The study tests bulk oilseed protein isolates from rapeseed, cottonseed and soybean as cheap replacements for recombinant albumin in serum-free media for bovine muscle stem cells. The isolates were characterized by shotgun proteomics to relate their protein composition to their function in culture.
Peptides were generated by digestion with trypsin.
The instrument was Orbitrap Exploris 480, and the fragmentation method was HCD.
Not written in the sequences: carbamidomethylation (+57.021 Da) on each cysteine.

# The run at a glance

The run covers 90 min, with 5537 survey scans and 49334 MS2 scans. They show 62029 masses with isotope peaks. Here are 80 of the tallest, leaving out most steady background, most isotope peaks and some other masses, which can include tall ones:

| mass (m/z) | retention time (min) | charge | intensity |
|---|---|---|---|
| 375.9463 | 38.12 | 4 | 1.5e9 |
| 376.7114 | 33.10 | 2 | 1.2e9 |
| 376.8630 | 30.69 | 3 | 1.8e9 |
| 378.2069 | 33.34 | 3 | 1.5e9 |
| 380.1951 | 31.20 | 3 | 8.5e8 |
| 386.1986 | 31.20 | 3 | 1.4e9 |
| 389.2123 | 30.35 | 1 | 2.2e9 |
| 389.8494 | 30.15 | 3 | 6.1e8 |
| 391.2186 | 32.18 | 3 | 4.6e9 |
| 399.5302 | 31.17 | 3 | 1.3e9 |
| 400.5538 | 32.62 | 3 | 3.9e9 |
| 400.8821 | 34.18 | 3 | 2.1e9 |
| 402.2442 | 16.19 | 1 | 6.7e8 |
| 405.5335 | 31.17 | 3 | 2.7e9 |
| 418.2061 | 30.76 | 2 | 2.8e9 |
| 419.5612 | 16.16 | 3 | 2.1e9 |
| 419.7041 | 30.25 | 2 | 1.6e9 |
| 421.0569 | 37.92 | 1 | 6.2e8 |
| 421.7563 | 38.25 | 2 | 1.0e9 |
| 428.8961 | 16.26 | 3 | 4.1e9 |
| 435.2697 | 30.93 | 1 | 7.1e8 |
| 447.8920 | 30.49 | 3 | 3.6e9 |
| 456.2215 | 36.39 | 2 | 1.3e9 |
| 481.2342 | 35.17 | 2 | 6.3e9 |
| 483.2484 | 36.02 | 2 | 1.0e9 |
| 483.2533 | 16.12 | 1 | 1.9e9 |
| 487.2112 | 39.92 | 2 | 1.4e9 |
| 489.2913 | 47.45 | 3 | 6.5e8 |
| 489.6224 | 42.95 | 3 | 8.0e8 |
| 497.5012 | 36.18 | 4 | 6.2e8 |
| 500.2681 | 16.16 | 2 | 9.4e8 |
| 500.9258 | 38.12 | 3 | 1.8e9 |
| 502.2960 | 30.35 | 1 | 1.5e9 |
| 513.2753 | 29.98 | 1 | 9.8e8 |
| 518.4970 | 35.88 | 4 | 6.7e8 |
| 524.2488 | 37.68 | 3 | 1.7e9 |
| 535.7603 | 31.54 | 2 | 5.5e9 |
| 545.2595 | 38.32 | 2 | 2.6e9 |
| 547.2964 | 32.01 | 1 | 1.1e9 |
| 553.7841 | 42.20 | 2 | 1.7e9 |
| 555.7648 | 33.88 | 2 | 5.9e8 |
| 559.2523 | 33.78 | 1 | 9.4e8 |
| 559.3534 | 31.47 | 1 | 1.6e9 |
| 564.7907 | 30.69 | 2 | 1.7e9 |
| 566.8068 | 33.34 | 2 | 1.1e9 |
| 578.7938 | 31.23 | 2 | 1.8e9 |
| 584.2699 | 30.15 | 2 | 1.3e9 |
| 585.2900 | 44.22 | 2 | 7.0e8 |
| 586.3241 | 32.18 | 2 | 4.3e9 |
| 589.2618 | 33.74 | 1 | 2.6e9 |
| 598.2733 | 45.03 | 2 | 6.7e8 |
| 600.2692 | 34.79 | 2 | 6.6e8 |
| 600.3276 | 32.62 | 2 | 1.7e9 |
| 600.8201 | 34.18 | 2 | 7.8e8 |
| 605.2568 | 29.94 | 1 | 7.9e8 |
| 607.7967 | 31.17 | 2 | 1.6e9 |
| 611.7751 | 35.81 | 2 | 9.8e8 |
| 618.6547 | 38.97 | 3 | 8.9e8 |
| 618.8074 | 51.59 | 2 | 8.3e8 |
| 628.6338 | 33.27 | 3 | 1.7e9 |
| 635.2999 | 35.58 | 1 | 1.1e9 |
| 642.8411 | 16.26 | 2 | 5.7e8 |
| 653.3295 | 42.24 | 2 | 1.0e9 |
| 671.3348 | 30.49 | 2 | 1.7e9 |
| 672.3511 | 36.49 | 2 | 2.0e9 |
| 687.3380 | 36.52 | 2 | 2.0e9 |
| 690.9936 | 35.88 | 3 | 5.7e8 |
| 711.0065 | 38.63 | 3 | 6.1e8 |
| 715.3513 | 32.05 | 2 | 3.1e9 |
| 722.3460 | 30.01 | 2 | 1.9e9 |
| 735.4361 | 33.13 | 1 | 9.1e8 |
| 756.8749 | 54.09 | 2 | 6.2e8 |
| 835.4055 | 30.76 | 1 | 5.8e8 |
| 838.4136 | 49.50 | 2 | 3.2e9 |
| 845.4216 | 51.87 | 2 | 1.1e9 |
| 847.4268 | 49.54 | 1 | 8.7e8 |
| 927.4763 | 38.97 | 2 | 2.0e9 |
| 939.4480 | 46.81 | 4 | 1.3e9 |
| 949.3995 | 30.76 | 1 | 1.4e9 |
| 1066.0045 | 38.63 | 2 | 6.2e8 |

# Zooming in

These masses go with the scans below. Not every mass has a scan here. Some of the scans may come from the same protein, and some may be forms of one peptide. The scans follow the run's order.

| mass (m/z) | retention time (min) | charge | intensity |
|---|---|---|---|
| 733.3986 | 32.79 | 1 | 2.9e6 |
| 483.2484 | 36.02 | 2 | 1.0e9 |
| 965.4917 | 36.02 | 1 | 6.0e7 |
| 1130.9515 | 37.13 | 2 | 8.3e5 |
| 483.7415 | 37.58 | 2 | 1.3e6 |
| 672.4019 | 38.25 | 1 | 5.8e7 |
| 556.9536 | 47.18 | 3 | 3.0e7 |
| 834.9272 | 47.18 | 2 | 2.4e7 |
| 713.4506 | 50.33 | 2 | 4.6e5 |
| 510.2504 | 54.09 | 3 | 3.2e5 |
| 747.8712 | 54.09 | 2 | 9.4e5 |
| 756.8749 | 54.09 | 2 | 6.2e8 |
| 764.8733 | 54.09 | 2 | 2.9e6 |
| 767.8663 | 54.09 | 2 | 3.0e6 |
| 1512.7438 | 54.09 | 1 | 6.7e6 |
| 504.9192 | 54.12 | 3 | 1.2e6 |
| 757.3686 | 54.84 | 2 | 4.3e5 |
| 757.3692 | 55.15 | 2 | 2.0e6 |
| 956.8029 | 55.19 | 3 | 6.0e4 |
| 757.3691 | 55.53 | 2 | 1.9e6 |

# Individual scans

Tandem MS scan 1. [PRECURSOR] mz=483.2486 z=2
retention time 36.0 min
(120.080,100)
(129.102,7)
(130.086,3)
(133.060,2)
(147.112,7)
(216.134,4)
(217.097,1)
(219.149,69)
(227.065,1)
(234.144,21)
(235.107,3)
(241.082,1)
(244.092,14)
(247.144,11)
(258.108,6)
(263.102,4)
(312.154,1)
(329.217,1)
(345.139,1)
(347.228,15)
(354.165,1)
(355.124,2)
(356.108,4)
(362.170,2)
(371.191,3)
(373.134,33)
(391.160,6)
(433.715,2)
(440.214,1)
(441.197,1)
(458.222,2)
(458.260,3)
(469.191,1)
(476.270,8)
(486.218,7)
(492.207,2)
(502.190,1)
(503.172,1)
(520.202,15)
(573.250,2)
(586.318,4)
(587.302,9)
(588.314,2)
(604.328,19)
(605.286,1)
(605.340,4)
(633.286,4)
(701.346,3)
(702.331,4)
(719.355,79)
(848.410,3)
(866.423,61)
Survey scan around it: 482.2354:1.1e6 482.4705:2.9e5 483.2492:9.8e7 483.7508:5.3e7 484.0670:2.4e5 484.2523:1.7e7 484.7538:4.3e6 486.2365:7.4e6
Proposed sequence: VFDQEISK
Probability: 0.99
From: Cruciferin CRU4 (CRU4, P33522)
Assignments: [(120.08, "imm. F"), (129.10, "y1-H2O"), (130.09, "y1-NH3"), (147.11, "y1"), (216.13, "y2-H2O"), (219.15, "a2"), (234.14, "y2"), (235.11, "internal FD-CO"), (244.09, "internal DQ"), (247.14, "b2"), (258.11, "internal QE"), (263.10, "internal FD"), (329.22, "y3-H2O"), (347.23, "y3"), (355.12, "internal DQE-H2O"), (362.17, "b3"), (371.19, "internal QEI"), (373.13, "internal DQE"), (391.16, "internal FDQ"), (433.72, "y7²⁺"), (458.22, "internal QEIS"), (458.26, "y4-H2O"), (476.27, "y4"), (486.22, "internal DQEI"), (520.20, "internal FDQE"), (586.32, "y5-H2O"), (587.30, "y5-NH3"), (604.33, "y5"), (701.35, "y6-H2O"), (702.33, "y6-NH3"), (719.36, "y6"), (848.41, "y7-H2O"), (866.42, "y7")]

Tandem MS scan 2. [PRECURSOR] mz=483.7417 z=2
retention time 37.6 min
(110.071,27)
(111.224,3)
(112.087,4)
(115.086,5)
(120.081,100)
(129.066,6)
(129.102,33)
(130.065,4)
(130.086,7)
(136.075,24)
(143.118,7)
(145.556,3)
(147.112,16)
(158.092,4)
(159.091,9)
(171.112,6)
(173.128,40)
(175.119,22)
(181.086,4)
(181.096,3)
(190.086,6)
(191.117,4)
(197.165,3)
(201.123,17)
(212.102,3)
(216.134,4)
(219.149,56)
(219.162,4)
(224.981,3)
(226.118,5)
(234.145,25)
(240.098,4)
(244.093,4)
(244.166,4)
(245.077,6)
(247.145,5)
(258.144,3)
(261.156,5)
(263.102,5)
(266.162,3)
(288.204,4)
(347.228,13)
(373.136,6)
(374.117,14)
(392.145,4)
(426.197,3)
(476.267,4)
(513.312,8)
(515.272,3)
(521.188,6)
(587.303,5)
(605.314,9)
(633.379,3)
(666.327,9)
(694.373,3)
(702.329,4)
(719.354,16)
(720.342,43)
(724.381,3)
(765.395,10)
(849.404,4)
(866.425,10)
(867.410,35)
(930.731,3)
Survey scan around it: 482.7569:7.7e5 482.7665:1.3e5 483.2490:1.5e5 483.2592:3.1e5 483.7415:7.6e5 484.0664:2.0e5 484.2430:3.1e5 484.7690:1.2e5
Relative to scan 1, the neutral mass is about 0.99 Da heavier. The peaks in common include that scan's b2, y1, y2, y3 and y4. Shifted by that mass: that scan's y5 to 605.31, y6 to 720.34, y7 to 867.41.
Proposed sequence: VFDQ[+0.9840]EISK
Probability: 0.99
From: Cruciferin CRU4 (CRU4, P33522)
Assignments: [(120.08, "imm. F"), (129.10, "y1-H2O"), (130.09, "y1-NH3"), (147.11, "y1"), (173.13, "internal IS-CO"), (201.12, "internal IS"), (216.13, "y2-H2O"), (219.15, "a2"), (234.15, "y2"), (245.08, "internal DQ[+0.9840]"), (247.15, "b2"), (263.10, "internal FD"), (347.23, "y3"), (374.12, "internal DQ[+0.9840]E"), (392.15, "internal FDQ[+0.9840]"), (476.27, "y4"), (521.19, "internal FDQ[+0.9840]E"), (587.30, "y5-H2O"), (605.31, "y5"), (702.33, "y6-H2O"), (720.34, "y6"), (849.40, "y7-H2O"), (867.41, "y7")]

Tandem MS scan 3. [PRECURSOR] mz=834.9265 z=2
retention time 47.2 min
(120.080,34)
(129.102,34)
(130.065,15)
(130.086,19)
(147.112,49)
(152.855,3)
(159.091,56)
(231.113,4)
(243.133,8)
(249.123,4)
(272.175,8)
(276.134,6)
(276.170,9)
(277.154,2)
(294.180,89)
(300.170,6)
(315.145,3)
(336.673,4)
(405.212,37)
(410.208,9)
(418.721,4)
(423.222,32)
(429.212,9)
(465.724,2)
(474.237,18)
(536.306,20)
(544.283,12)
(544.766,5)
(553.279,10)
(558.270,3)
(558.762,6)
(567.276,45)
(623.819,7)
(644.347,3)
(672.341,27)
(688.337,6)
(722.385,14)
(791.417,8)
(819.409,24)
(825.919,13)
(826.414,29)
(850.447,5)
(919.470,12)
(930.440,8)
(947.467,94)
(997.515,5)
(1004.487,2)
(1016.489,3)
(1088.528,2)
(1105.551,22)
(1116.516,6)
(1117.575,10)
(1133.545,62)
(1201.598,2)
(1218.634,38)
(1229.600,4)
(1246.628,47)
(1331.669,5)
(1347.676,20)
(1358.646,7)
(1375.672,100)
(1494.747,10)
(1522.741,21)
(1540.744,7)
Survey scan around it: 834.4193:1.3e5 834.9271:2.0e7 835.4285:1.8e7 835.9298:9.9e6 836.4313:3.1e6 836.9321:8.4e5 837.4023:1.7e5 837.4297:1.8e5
Proposed sequence: RATSQQFQWIEFK
Probability: 0.99
From: Cruciferin CRU4 (CRU4, P33522)
Assignments: [(120.08, "imm. F"), (129.10, "y1-H2O"), (130.09, "y1-NH3"), (147.11, "y1"), (159.09, "imm. W"), (243.13, "internal IE"), (272.18, "internal WI-CO"), (276.13, "internal QF"), (276.17, "y2-H2O"), (277.15, "y2-NH3"), (294.18, "y2"), (300.17, "internal WI"), (315.15, "internal QW"), (336.67, "b6²⁺"), (405.21, "y3-H2O"), (410.21, "b7²⁺"), (423.22, "y3"), (429.21, "internal WIE"), (465.72, "b8-NH3²⁺"), (474.24, "b8²⁺"), (536.31, "y4"), (544.28, "b5"), (558.27, "b9-H2O²⁺"), (558.76, "b9-NH3²⁺"), (567.28, "b9²⁺"), (623.82, "b10²⁺"), (644.35, "a6"), (672.34, "b6"), (688.34, "b11²⁺"), (722.39, "y5"), (791.42, "a7"), (819.41, "b7"), (825.92, "precursor-H2O²⁺"), (826.41, "precursor-NH3²⁺"), (850.45, "y6"), (919.47, "a8"), (930.44, "b8-NH3"), (947.47, "b8"), (997.52, "y7"), (1105.55, "a9"), (1116.52, "b9-NH3"), (1133.55, "b9"), (1218.63, "a10"), (1229.60, "b10-NH3"), (1246.63, "b10"), (1347.68, "a11"), (1358.65, "b11-NH3"), (1375.67, "b11"), (1494.75, "a12"), (1522.74, "b12")]

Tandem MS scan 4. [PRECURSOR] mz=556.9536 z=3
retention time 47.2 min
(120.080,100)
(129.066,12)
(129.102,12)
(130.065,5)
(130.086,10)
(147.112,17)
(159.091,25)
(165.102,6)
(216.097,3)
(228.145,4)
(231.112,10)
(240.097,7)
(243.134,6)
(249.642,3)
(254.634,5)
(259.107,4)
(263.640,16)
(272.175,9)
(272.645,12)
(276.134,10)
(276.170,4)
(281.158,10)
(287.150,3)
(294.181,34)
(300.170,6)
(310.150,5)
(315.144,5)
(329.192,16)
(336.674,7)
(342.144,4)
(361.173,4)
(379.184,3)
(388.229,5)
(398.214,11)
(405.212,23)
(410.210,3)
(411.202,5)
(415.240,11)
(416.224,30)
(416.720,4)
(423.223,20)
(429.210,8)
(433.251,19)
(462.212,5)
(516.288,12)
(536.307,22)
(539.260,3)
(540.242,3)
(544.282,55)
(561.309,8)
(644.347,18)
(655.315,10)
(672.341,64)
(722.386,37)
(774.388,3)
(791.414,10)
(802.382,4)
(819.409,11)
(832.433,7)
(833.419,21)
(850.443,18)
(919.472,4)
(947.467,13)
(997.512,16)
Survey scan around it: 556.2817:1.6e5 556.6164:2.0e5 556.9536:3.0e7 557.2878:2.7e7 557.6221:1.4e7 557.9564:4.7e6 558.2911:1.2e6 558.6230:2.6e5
Same neutral mass as scan 3, at another charge and at about the same time. The peaks in common include that scan's b8, y1, y2, y3, y4, y5, y6 and y7.
Proposed sequence: RATSQQFQWIEFK
Probability: 0.99
From: Cruciferin CRU4 (CRU4, P33522)
Assignments: [(120.08, "imm. F"), (129.10, "y1-H2O"), (130.09, "y1-NH3"), (147.11, "y1"), (159.09, "imm. W"), (165.10, "b3²⁺"), (216.10, "internal SQ"), (228.15, "b2"), (243.13, "internal IE"), (263.64, "b5-H2O²⁺"), (272.18, "internal WI-CO"), (272.65, "b5²⁺"), (276.13, "internal QF"), (276.17, "y2-H2O"), (287.15, "internal QW-CO"), (294.18, "y2"), (300.17, "internal WI"), (315.14, "internal QW"), (329.19, "b3"), (336.67, "b6²⁺"), (388.23, "a4"), (398.21, "b4-H2O"), (405.21, "y3-H2O"), (410.21, "b7²⁺"), (411.20, "internal WIE-H2O"), (416.22, "b4"), (416.72, "y6-H2O²⁺"), (423.22, "y3"), (429.21, "internal WIE"), (462.21, "internal FQW"), (516.29, "a5"), (536.31, "y4"), (544.28, "b5"), (644.35, "a6"), (655.32, "b6-NH3"), (672.34, "b6"), (722.39, "y5"), (791.41, "a7"), (802.38, "b7-NH3"), (819.41, "b7"), (832.43, "y6-H2O"), (833.42, "y6-NH3"), (850.44, "y6"), (919.47, "a8"), (947.47, "b8"), (997.51, "y7")]

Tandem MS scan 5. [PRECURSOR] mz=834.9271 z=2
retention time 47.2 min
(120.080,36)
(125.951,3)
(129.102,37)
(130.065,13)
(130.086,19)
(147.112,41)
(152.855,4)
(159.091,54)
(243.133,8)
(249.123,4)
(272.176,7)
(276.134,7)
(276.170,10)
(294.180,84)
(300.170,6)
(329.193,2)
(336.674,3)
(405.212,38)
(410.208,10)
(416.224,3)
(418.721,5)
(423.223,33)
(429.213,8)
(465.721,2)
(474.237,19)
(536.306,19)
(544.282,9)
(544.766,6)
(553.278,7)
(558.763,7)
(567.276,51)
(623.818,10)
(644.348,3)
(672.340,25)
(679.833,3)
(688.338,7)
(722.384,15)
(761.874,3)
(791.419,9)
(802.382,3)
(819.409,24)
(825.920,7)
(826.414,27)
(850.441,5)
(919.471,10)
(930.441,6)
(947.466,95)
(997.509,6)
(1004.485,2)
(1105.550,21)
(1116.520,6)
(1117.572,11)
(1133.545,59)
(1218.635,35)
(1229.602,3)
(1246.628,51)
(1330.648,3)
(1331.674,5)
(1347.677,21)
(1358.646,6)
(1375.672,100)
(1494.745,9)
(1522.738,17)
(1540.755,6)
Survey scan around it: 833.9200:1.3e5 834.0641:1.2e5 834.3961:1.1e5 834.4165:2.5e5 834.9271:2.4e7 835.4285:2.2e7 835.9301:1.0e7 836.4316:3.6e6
The same neutral mass as scan 4, at another charge and at about the same time. Shared peaks include scan 4's b8, y1, y2, y3, y4, y5, y6 and y7.
Proposed sequence: RATSQQFQWIEFK
Probability: 0.99
From: Cruciferin CRU4 (CRU4, P33522)
Assignments: [(120.08, "imm. F"), (129.10, "y1-H2O"), (130.09, "y1-NH3"), (147.11, "y1"), (159.09, "imm. W"), (243.13, "internal IE"), (272.18, "internal WI-CO"), (276.13, "internal QF"), (276.17, "y2-H2O"), (294.18, "y2"), (300.17, "internal WI"), (329.19, "b3"), (336.67, "b6²⁺"), (405.21, "y3-H2O"), (410.21, "b7²⁺"), (416.22, "b4"), (423.22, "y3"), (429.21, "internal WIE"), (465.72, "b8-NH3²⁺"), (474.24, "b8²⁺"), (536.31, "y4"), (544.28, "b5"), (558.76, "b9-NH3²⁺"), (567.28, "b9²⁺"), (623.82, "b10²⁺"), (644.35, "a6"), (672.34, "b6"), (679.83, "b11-NH3²⁺"), (688.34, "b11²⁺"), (722.38, "y5"), (761.87, "b12²⁺"), (791.42, "a7"), (802.38, "b7-NH3"), (819.41, "b7"), (825.92, "precursor-H2O²⁺"), (826.41, "precursor-NH3²⁺"), (850.44, "y6"), (919.47, "a8"), (930.44, "b8-NH3"), (947.47, "b8"), (997.51, "y7"), (1105.55, "a9"), (1116.52, "b9-NH3"), (1133.55, "b9"), (1218.64, "a10"), (1229.60, "b10-NH3"), (1246.63, "b10"), (1347.68, "a11"), (1358.65, "b11-NH3"), (1375.67, "b11"), (1494.75, "y12-H2O"), (1522.74, "b12")]

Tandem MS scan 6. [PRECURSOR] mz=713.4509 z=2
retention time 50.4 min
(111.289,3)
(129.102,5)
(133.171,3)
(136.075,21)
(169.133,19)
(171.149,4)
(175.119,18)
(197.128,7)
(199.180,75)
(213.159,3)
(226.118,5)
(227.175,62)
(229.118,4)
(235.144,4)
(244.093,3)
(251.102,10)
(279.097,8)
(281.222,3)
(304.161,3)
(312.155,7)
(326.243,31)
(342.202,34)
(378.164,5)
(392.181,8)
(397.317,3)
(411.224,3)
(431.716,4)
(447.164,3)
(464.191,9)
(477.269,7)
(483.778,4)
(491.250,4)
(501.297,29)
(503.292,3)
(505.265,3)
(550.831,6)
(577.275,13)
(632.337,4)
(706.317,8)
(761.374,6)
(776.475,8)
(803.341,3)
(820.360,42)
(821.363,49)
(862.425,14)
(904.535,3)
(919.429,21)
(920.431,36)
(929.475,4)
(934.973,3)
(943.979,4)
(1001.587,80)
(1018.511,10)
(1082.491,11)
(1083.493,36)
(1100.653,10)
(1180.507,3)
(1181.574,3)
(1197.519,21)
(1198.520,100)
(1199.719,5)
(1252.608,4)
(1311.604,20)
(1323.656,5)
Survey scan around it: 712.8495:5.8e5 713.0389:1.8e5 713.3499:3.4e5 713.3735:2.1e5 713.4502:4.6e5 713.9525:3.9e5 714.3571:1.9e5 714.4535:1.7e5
Proposed sequence: LLVVPQGFAVVKR
Probability: 0.99
From: Cruciferin CRU4 (CRU4, P33522)
Assignments: [(175.12, "y1"), (199.18, "a2"), (227.18, "b2"), (326.24, "b3"), (501.30, "y9²⁺"), (550.83, "y10²⁺"), (776.48, "y7"), (904.54, "y8"), (1001.59, "y9"), (1100.65, "y10"), (1199.72, "y11")]

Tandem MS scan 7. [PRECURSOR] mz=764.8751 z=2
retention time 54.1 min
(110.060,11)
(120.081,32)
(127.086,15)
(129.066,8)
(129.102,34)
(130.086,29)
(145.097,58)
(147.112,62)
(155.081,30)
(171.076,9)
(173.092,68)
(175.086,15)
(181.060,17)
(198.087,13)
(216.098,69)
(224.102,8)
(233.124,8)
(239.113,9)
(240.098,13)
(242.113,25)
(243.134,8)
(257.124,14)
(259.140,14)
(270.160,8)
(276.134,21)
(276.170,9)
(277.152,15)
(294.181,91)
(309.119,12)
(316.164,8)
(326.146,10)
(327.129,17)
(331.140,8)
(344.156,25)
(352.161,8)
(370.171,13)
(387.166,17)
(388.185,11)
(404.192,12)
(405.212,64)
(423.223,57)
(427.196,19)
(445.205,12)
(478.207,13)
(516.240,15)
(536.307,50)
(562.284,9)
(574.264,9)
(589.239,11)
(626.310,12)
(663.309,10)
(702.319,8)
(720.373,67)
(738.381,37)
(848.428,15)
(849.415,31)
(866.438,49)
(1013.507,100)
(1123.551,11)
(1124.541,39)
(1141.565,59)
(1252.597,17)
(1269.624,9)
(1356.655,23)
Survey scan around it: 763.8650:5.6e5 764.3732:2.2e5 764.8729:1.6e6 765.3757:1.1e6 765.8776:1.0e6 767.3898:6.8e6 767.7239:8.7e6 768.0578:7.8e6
Compared with scan 3, this peptide measures about 140.10 Da lighter. Recurring here: scan 3's y1, y2, y3 and y4.
Proposed sequence: ATSQQFQW[+15.9949]IEFK
Probability: 0.90
From: Cruciferin CRU4 (CRU4, P33522)
Assignments: [(120.08, "imm. F"), (129.10, "y1-H2O"), (130.09, "y1-NH3"), (145.10, "a2"), (147.11, "y1"), (155.08, "b2-H2O"), (173.09, "b2"), (198.09, "internal SQ-H2O"), (216.10, "internal SQ"), (242.11, "b3-H2O"), (243.13, "internal IE"), (257.12, "internal QQ"), (276.13, "internal QF"), (276.17, "y2-H2O"), (277.15, "y2-NH3"), (294.18, "y2"), (316.16, "internal W[+15.9949]I"), (326.15, "internal SQQ-H2O"), (331.14, "internal QW[+15.9949]"), (344.16, "internal SQQ"), (370.17, "b4-H2O"), (388.19, "b4"), (404.19, "internal QQF"), (405.21, "y3-H2O"), (423.22, "y3"), (427.20, "internal W[+15.9949]IE-H2O"), (445.21, "internal W[+15.9949]IE"), (478.21, "internal FQW[+15.9949]"), (516.24, "b5"), (536.31, "y4"), (562.28, "y8-H2O²⁺"), (626.31, "y9-H2O²⁺"), (663.31, "b6"), (720.37, "y5-H2O"), (738.38, "y5"), (848.43, "y6-H2O"), (849.42, "y6-NH3"), (866.44, "y6"), (1013.51, "y7"), (1123.55, "y8-H2O"), (1124.54, "y8-NH3"), (1141.57, "y8"), (1252.60, "y9-NH3"), (1269.62, "y9"), (1356.66, "y10")]

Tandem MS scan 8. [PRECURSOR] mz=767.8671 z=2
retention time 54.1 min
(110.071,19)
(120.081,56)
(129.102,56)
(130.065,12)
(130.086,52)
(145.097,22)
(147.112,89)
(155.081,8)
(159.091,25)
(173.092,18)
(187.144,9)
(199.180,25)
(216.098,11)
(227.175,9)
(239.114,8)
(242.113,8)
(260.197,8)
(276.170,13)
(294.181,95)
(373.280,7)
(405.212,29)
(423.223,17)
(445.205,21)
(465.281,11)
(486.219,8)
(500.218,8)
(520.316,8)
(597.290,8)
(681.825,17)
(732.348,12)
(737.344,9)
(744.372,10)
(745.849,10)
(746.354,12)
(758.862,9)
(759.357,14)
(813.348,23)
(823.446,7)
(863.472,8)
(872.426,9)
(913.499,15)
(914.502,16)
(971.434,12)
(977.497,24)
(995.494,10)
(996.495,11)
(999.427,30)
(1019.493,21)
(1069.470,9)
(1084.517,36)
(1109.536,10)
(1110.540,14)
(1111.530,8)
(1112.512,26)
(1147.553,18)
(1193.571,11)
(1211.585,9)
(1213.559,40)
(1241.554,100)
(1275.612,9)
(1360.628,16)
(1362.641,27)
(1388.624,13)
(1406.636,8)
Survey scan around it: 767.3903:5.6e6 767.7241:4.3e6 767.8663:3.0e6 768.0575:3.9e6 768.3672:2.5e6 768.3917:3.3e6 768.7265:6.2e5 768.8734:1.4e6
Proposed sequence: none found

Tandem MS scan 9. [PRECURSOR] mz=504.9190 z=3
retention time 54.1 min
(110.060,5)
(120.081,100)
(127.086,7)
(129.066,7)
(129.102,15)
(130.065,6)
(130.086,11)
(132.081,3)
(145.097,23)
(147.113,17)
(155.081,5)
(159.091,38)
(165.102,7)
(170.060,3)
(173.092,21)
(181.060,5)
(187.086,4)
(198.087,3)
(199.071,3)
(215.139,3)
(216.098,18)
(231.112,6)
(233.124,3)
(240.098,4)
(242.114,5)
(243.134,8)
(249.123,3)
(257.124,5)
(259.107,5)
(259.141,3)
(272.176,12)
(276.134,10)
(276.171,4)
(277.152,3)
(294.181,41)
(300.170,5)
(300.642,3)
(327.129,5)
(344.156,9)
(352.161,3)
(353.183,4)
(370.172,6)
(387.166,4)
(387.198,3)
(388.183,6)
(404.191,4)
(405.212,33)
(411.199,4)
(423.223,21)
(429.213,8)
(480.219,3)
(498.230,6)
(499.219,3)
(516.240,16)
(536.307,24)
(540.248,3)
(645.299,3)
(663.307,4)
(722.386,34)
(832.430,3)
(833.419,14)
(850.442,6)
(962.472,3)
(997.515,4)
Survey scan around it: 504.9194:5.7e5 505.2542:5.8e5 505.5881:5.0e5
Relative to scan 7, this peptide measures about 16.00 Da lighter. Recurring here: that scan's b2, b4, b5, b6, y1, y2, y3 and y4. Shifted by that mass: scan 7's y5 to 722.39, y6 to 850.44, y7 to 997.52.
Proposed sequence: ATSQQFQWIEFK
Probability: 0.99
From: Cruciferin CRU4 (CRU4, P33522)
Assignments: [(120.08, "imm. F"), (129.10, "y1-H2O"), (130.09, "y1-NH3"), (145.10, "a2"), (147.11, "y1"), (155.08, "b2-H2O"), (159.09, "imm. W"), (173.09, "b2"), (198.09, "internal SQ-H2O"), (215.14, "internal IE-CO"), (216.10, "internal SQ"), (242.11, "b3-H2O"), (243.13, "internal IE"), (257.12, "internal QQ"), (272.18, "internal WI-CO"), (276.13, "internal QF"), (276.17, "y2-H2O"), (277.15, "y2-NH3"), (294.18, "y2"), (300.17, "internal WI"), (344.16, "internal SQQ"), (353.18, "y5-NH3²⁺"), (370.17, "b4-H2O"), (388.18, "b4"), (404.19, "internal QQF"), (405.21, "y3-H2O"), (411.20, "internal WIE-H2O"), (423.22, "y3"), (429.21, "internal WIE"), (498.23, "b5-H2O"), (499.22, "b5-NH3"), (516.24, "b5"), (536.31, "y4"), (645.30, "b6-H2O"), (663.31, "b6"), (722.39, "y5"), (832.43, "y6-H2O"), (833.42, "y6-NH3"), (850.44, "y6"), (997.52, "y7")]

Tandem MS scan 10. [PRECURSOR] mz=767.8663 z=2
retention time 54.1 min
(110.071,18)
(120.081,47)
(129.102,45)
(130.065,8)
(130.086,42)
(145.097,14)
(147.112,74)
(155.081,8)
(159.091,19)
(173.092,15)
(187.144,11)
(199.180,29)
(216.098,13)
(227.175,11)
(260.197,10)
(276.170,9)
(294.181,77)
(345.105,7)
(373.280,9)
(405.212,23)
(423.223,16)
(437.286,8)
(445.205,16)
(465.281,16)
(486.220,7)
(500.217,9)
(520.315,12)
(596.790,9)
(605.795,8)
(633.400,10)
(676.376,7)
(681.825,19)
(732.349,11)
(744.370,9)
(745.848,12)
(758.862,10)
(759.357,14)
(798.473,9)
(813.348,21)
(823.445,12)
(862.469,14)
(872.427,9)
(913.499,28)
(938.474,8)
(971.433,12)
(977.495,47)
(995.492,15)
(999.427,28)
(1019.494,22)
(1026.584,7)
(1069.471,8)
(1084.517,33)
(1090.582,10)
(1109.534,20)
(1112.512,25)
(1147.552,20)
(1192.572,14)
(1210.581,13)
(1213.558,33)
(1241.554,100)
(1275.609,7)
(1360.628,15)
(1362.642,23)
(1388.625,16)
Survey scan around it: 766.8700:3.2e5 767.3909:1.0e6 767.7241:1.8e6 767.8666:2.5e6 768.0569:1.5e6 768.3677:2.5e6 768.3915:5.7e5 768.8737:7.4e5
Proposed sequence: no peptide assigned

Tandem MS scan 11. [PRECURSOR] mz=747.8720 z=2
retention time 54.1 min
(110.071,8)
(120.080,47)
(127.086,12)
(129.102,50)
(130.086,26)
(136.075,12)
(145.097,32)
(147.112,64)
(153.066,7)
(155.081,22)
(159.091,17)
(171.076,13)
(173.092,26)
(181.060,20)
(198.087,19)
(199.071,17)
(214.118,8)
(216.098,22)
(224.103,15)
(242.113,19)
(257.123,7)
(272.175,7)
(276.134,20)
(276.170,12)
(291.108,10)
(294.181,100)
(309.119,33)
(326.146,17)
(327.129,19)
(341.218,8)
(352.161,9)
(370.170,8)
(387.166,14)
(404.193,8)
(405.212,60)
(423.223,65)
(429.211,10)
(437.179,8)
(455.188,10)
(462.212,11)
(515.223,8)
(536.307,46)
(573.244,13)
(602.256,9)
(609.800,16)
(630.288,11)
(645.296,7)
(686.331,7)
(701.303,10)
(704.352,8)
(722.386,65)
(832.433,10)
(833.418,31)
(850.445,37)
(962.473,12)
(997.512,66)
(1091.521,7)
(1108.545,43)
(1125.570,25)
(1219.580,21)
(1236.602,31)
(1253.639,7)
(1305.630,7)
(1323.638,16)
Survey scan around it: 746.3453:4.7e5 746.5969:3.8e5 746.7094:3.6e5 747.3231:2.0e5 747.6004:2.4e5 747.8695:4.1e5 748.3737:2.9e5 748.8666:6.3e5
Against scan 9, this peptide measures about 18.01 Da lighter. Shared peaks include that scan's b2, y1, y2, y3, y4, y5, y6 and y7. Shifted by that mass: scan 9's b4 to 370.17, b6 to 645.30.
Proposed sequence: ATS[-18.0106]QQFQWIEFK
Probability: 0.85
Close rivals: AT[-18.0106]SQQFQWIEFK (prob. 0.05)
From: Cruciferin CRU4 (CRU4, P33522)
Assignments, taking the likeliest candidate: [(120.08, "imm. F"), (129.10, "y1-H2O"), (130.09, "y1-NH3"), (145.10, "a2"), (147.11, "y1"), (153.07, "internal TS[-18.0106]-H2O"), (155.08, "b2-H2O"), (159.09, "imm. W"), (171.08, "internal TS[-18.0106]"), (173.09, "b2"), (198.09, "internal S[-18.0106]Q"), (214.12, "a3"), (224.10, "b3-H2O"), (242.11, "b3"), (257.12, "internal QQ"), (276.13, "internal QF"), (276.17, "y2-H2O"), (294.18, "y2"), (326.15, "internal S[-18.0106]QQ"), (352.16, "b4-H2O"), (370.17, "b4"), (404.19, "internal QQF"), (405.21, "y3-H2O"), (423.22, "y3"), (429.21, "internal WIE"), (462.21, "internal FQW"), (536.31, "y4"), (645.30, "b6"), (722.39, "y5"), (832.43, "y6-H2O"), (833.42, "y6-NH3"), (850.45, "y6"), (997.51, "y7"), (1108.55, "y8-NH3"), (1125.57, "y8"), (1236.60, "y9-NH3"), (1253.64, "y9"), (1305.63, "y10-NH3")]

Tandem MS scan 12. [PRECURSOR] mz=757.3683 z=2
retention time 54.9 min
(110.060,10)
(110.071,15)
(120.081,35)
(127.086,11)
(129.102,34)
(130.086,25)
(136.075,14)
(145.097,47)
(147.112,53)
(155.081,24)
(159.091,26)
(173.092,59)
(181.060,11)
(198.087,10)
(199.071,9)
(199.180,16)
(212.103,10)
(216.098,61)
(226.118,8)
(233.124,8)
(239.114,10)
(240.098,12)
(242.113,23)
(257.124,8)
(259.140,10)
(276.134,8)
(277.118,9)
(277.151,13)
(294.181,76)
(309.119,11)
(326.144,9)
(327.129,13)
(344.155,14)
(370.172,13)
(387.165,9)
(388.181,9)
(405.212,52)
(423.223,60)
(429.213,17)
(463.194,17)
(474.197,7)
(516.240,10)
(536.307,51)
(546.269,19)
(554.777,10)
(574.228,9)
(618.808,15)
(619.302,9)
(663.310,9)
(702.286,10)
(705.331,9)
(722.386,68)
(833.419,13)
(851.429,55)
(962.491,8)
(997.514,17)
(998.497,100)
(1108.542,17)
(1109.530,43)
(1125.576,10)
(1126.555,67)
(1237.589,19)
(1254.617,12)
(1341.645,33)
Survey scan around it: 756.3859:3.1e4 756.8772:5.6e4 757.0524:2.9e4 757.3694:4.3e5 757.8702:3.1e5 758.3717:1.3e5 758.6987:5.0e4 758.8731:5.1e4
Relative to scan 9, the neutral mass is about 0.99 Da heavier. Shared peaks include scan 9's b4, b5, b6, y1, y2, y3, y4 and y5. Moved by the same mass: that scan's y6 to 851.43, y7 to 998.50.
Proposed sequence: ATSQQFQ[+0.9840]WIEFK
Probability: 0.99
From: Cruciferin CRU4 (CRU4, P33522)
Assignments: [(120.08, "imm. F"), (129.10, "y1-H2O"), (130.09, "y1-NH3"), (145.10, "a2"), (147.11, "y1"), (155.08, "b2-H2O"), (159.09, "imm. W"), (173.09, "b2"), (198.09, "internal SQ-H2O"), (216.10, "internal SQ"), (242.11, "b3-H2O"), (257.12, "internal QQ"), (276.13, "internal QF"), (277.12, "internal FQ[+0.9840]"), (277.15, "y2-NH3"), (294.18, "y2"), (326.14, "internal SQQ-H2O"), (344.16, "internal SQQ"), (370.17, "b4-H2O"), (388.18, "b4"), (405.21, "y3-H2O"), (423.22, "y3"), (429.21, "internal Q[+0.9840]WI"), (463.19, "internal FQ[+0.9840]W"), (516.24, "b5"), (536.31, "y4"), (554.78, "y8-H2O²⁺"), (618.81, "y9-H2O²⁺"), (619.30, "y9-NH3²⁺"), (663.31, "b6"), (722.39, "y5"), (833.42, "y6-H2O"), (851.43, "y6"), (998.50, "y7"), (1108.54, "y8-H2O"), (1109.53, "y8-NH3"), (1126.56, "y8"), (1237.59, "y9-NH3"), (1254.62, "y9"), (1341.65, "y10")]

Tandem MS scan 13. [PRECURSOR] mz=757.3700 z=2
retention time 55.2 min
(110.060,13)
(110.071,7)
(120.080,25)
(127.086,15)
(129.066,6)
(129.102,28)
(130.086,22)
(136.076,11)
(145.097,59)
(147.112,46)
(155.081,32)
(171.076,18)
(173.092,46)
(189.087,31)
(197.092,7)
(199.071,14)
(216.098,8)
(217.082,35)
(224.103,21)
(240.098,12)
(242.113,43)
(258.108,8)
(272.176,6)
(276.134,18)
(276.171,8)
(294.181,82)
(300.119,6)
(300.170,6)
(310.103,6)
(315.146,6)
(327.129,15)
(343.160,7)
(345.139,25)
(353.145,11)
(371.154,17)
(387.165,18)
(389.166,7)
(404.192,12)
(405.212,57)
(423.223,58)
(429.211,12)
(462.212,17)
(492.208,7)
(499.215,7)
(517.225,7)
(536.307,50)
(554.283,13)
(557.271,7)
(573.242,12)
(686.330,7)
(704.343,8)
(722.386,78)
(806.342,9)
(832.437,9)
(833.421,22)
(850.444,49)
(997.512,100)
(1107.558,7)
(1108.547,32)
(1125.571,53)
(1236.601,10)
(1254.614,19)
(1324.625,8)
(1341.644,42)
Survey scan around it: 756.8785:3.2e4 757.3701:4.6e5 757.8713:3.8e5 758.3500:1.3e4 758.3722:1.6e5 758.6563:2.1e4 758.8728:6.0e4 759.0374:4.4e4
Same precursor as scan 12 and at about the same time. A modification may sit on another residue here, which would move the fragments between the two sites. The peaks in common include scan 12's b2, y1, y2, y3, y4, y5, y9 and y10.
Proposed sequence: ATSQ[+0.9840]QFQWIEFK
Probability: 0.99
From: Cruciferin CRU4 (CRU4, P33522)
Assignments: [(120.08, "imm. F"), (129.10, "y1-H2O"), (130.09, "y1-NH3"), (145.10, "a2"), (147.11, "y1"), (155.08, "b2-H2O"), (171.08, "internal TS-H2O"), (173.09, "b2"), (189.09, "internal TS"), (199.07, "internal SQ[+0.9840]-H2O"), (217.08, "internal SQ[+0.9840]"), (242.11, "b3-H2O"), (258.11, "internal Q[+0.9840]Q"), (272.18, "internal WI-CO"), (276.13, "internal QF"), (276.17, "y2-H2O"), (294.18, "y2"), (300.17, "internal WI"), (315.15, "internal QW"), (327.13, "internal SQ[+0.9840]Q-H2O"), (345.14, "internal SQ[+0.9840]Q"), (371.15, "b4-H2O"), (389.17, "b4"), (404.19, "internal QFQ"), (405.21, "y3-H2O"), (423.22, "y3"), (429.21, "internal WIE"), (462.21, "internal FQW"), (492.21, "internal SQ[+0.9840]QF"), (499.22, "b5-H2O"), (517.23, "b5"), (536.31, "y4"), (554.28, "y8-H2O²⁺"), (557.27, "internal QWIE"), (722.39, "y5"), (832.44, "y6-H2O"), (833.42, "y6-NH3"), (850.44, "y6"), (997.51, "y7"), (1107.56, "y8-H2O"), (1108.55, "y8-NH3"), (1125.57, "y8"), (1236.60, "y9-H2O"), (1254.61, "y9"), (1324.63, "y10-NH3"), (1341.64, "y10")]

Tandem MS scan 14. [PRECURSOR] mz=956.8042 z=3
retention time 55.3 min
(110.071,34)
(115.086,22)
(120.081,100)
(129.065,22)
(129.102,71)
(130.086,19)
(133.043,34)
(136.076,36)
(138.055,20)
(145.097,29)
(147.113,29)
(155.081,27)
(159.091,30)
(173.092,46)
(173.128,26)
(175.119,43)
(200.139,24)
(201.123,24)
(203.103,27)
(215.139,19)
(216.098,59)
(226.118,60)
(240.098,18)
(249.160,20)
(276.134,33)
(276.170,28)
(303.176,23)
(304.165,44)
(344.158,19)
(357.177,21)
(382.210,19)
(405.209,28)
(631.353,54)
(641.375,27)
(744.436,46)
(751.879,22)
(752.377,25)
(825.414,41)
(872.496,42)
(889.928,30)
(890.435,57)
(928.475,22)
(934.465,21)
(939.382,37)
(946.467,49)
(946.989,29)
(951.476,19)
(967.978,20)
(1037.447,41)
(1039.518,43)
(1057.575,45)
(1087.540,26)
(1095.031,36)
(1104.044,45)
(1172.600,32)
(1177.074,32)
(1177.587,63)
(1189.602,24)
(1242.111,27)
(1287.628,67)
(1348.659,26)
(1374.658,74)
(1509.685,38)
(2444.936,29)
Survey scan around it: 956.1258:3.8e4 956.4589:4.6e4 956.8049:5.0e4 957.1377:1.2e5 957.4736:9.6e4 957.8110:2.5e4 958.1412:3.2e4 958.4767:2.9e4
Proposed sequence: ATSQQFQWIEFKSN[+0.9840]DNAQINTLAGR
Probability: 0.99
From: Cruciferin CRU4 (CRU4, P33522)
Assignments: [(120.08, "imm. F"), (129.07, "internal AG"), (145.10, "a2"), (155.08, "b2-H2O"), (159.09, "imm. W"), (173.09, "b2"), (175.12, "y1"), (215.14, "internal TL"), (216.10, "internal SQ"), (276.13, "internal QF"), (276.17, "internal FK"), (303.18, "y3"), (344.16, "internal SQQ"), (631.35, "y6"), (744.44, "y7"), (751.88, "y14²⁺"), (752.38, "y14²⁺ iso1"), (825.41, "y15²⁺"), (872.50, "y8"), (889.93, "y16²⁺"), (890.44, "y16²⁺ iso1"), (1039.52, "y18²⁺"), (1057.58, "y10"), (1095.03, "y19-NH3²⁺"), (1172.60, "y11"), (1177.07, "y20²⁺"), (1287.63, "y12"), (1348.66, "y23²⁺"), (1374.66, "y13")]

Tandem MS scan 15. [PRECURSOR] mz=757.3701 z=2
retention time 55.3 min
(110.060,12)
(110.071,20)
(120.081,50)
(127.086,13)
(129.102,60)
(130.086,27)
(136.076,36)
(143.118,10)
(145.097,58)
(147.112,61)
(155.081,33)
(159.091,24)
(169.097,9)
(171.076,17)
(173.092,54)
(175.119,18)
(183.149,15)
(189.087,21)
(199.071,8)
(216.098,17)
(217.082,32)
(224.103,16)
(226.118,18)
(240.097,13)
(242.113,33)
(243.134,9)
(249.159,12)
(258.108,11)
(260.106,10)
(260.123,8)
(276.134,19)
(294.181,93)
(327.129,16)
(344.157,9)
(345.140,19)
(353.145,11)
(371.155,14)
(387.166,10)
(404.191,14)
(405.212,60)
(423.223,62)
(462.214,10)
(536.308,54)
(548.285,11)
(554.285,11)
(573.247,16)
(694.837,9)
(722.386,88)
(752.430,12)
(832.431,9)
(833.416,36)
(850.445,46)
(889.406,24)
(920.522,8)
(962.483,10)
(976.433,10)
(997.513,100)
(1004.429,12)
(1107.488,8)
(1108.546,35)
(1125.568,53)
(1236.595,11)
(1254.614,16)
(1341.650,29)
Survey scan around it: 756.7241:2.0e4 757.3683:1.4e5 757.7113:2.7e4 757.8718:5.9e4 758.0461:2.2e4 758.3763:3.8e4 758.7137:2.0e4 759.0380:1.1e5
The same precursor as scan 13 and at about the same time. Shared peaks include scan 13's y3, y4, y5, y6, y7, y8, y9 and y10.
Proposed sequence: ATSQ[+0.9840]QFQWIEFK
Probability: 0.99
From: Cruciferin CRU4 (CRU4, P33522)
Assignments: [(120.08, "imm. F"), (129.10, "y1-H2O"), (130.09, "y1-NH3"), (145.10, "a2"), (147.11, "y1"), (155.08, "b2-H2O"), (159.09, "imm. W"), (171.08, "internal TS-H2O"), (173.09, "b2"), (189.09, "internal TS"), (199.07, "internal SQ[+0.9840]-H2O"), (217.08, "internal SQ[+0.9840]"), (242.11, "b3-H2O"), (243.13, "internal IE"), (258.11, "internal Q[+0.9840]Q"), (260.12, "b3"), (276.13, "internal QF"), (294.18, "y2"), (327.13, "internal SQ[+0.9840]Q-H2O"), (345.14, "internal SQ[+0.9840]Q"), (371.16, "b4-H2O"), (404.19, "internal QFQ"), (405.21, "y3-H2O"), (423.22, "y3"), (462.21, "internal FQW"), (536.31, "y4"), (554.29, "y8-H2O²⁺"), (722.39, "y5"), (832.43, "y6-H2O"), (833.42, "y6-NH3"), (850.45, "y6"), (997.51, "y7"), (1108.55, "y8-NH3"), (1125.57, "y8"), (1236.60, "y9-H2O"), (1254.61, "y9"), (1341.65, "y10")]

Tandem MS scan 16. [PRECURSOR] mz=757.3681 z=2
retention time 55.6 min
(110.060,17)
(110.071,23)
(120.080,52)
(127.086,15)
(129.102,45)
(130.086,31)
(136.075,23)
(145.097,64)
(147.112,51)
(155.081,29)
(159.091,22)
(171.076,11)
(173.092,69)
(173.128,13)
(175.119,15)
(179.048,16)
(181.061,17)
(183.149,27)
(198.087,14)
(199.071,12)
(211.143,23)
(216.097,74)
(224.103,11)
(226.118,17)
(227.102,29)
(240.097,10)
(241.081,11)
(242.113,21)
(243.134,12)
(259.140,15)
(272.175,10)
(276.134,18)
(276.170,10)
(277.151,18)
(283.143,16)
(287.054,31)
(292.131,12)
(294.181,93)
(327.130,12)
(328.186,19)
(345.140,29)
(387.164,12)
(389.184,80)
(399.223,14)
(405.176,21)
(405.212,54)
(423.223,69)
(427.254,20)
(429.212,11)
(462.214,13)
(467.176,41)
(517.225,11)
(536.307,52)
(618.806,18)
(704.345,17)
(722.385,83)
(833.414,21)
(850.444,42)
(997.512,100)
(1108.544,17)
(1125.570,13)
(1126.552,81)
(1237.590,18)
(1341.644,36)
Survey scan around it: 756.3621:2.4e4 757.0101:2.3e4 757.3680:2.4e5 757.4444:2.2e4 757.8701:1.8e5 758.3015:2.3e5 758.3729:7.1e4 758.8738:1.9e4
Same precursor as scan 12. A modification may sit on another residue here, which would move the fragments between the two sites. Shared peaks include scan 12's b2, y1, y2, y3, y4, y5, y8 and y10.
Proposed sequence: ATSQQ[+0.9840]FQWIEFK
Probability: 0.80
Close rivals: ATSQ[+0.9840]QFQWIEFK (prob. 0.20)
From: Cruciferin CRU4 (CRU4, P33522)
Assignments, taking the likeliest candidate: [(120.08, "imm. F"), (129.10, "y1-H2O"), (130.09, "y1-NH3"), (145.10, "a2"), (147.11, "y1"), (155.08, "b2-H2O"), (159.09, "imm. W"), (173.09, "b2"), (198.09, "internal SQ-H2O"), (216.10, "internal SQ"), (242.11, "b3-H2O"), (243.13, "internal IE"), (276.13, "internal FQ"), (276.17, "y2-H2O"), (277.15, "y2-NH3"), (294.18, "y2"), (327.13, "internal SQQ[+0.9840]-H2O"), (345.14, "internal SQQ[+0.9840]"), (405.18, "internal QQ[+0.9840]F"), (405.21, "y3-H2O"), (423.22, "y3"), (429.21, "internal WIE"), (462.21, "internal FQW"), (517.23, "b5"), (536.31, "y4"), (618.81, "y9-H2O²⁺"), (722.39, "y5"), (833.41, "y6-NH3"), (850.44, "y6"), (997.51, "y7"), (1108.54, "y8-H2O"), (1126.55, "y8"), (1237.59, "y9-NH3"), (1341.64, "y10")]

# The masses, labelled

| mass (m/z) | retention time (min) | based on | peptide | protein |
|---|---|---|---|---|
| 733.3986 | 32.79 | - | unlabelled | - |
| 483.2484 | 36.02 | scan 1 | VFDQEISK | CRU4 |
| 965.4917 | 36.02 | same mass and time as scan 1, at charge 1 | VFDQEISK | CRU4 |
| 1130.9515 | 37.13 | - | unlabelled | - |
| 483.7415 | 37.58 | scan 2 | VFDQ[+0.9840]EISK | CRU4 |
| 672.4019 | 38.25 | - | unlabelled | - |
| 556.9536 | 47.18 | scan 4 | RATSQQFQWIEFK | CRU4 |
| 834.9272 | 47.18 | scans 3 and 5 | RATSQQFQWIEFK | CRU4 |
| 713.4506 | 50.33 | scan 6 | LLVVPQGFAVVKR | CRU4 |
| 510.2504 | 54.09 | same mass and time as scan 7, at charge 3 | ATSQQFQW[+15.9949]IEFK | CRU4 |
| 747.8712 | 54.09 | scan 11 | ATS[-18.0106]QQFQWIEFK (site uncertain) | CRU4 |
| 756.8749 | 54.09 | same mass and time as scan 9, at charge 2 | ATSQQFQWIEFK | CRU4 |
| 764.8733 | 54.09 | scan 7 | ATSQQFQW[+15.9949]IEFK | CRU4 |
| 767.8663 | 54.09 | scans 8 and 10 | unlabelled | - |
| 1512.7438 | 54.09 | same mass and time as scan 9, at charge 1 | ATSQQFQWIEFK | CRU4 |
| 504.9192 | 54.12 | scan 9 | ATSQQFQWIEFK | CRU4 |
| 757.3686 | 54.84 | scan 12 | ATSQQFQ[+0.9840]WIEFK | CRU4 |
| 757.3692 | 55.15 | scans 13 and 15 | ATSQ[+0.9840]QFQWIEFK | CRU4 |
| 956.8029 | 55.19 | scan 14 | ATSQQFQWIEFKSN[+0.9840]DNAQINTLAGR | CRU4 |
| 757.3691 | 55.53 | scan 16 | ATSQQ[+0.9840]FQWIEFK (site uncertain) | CRU4 |

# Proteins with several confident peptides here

- Scans 1, 2, 3, 4, 5, 6, 7, 9, 11, 12, 13, 14, 15 and 16: 5 peptides of Cruciferin CRU4 (CRU4, P33522). These scans cover residues 367-374 and 377-414 of its 465 residues.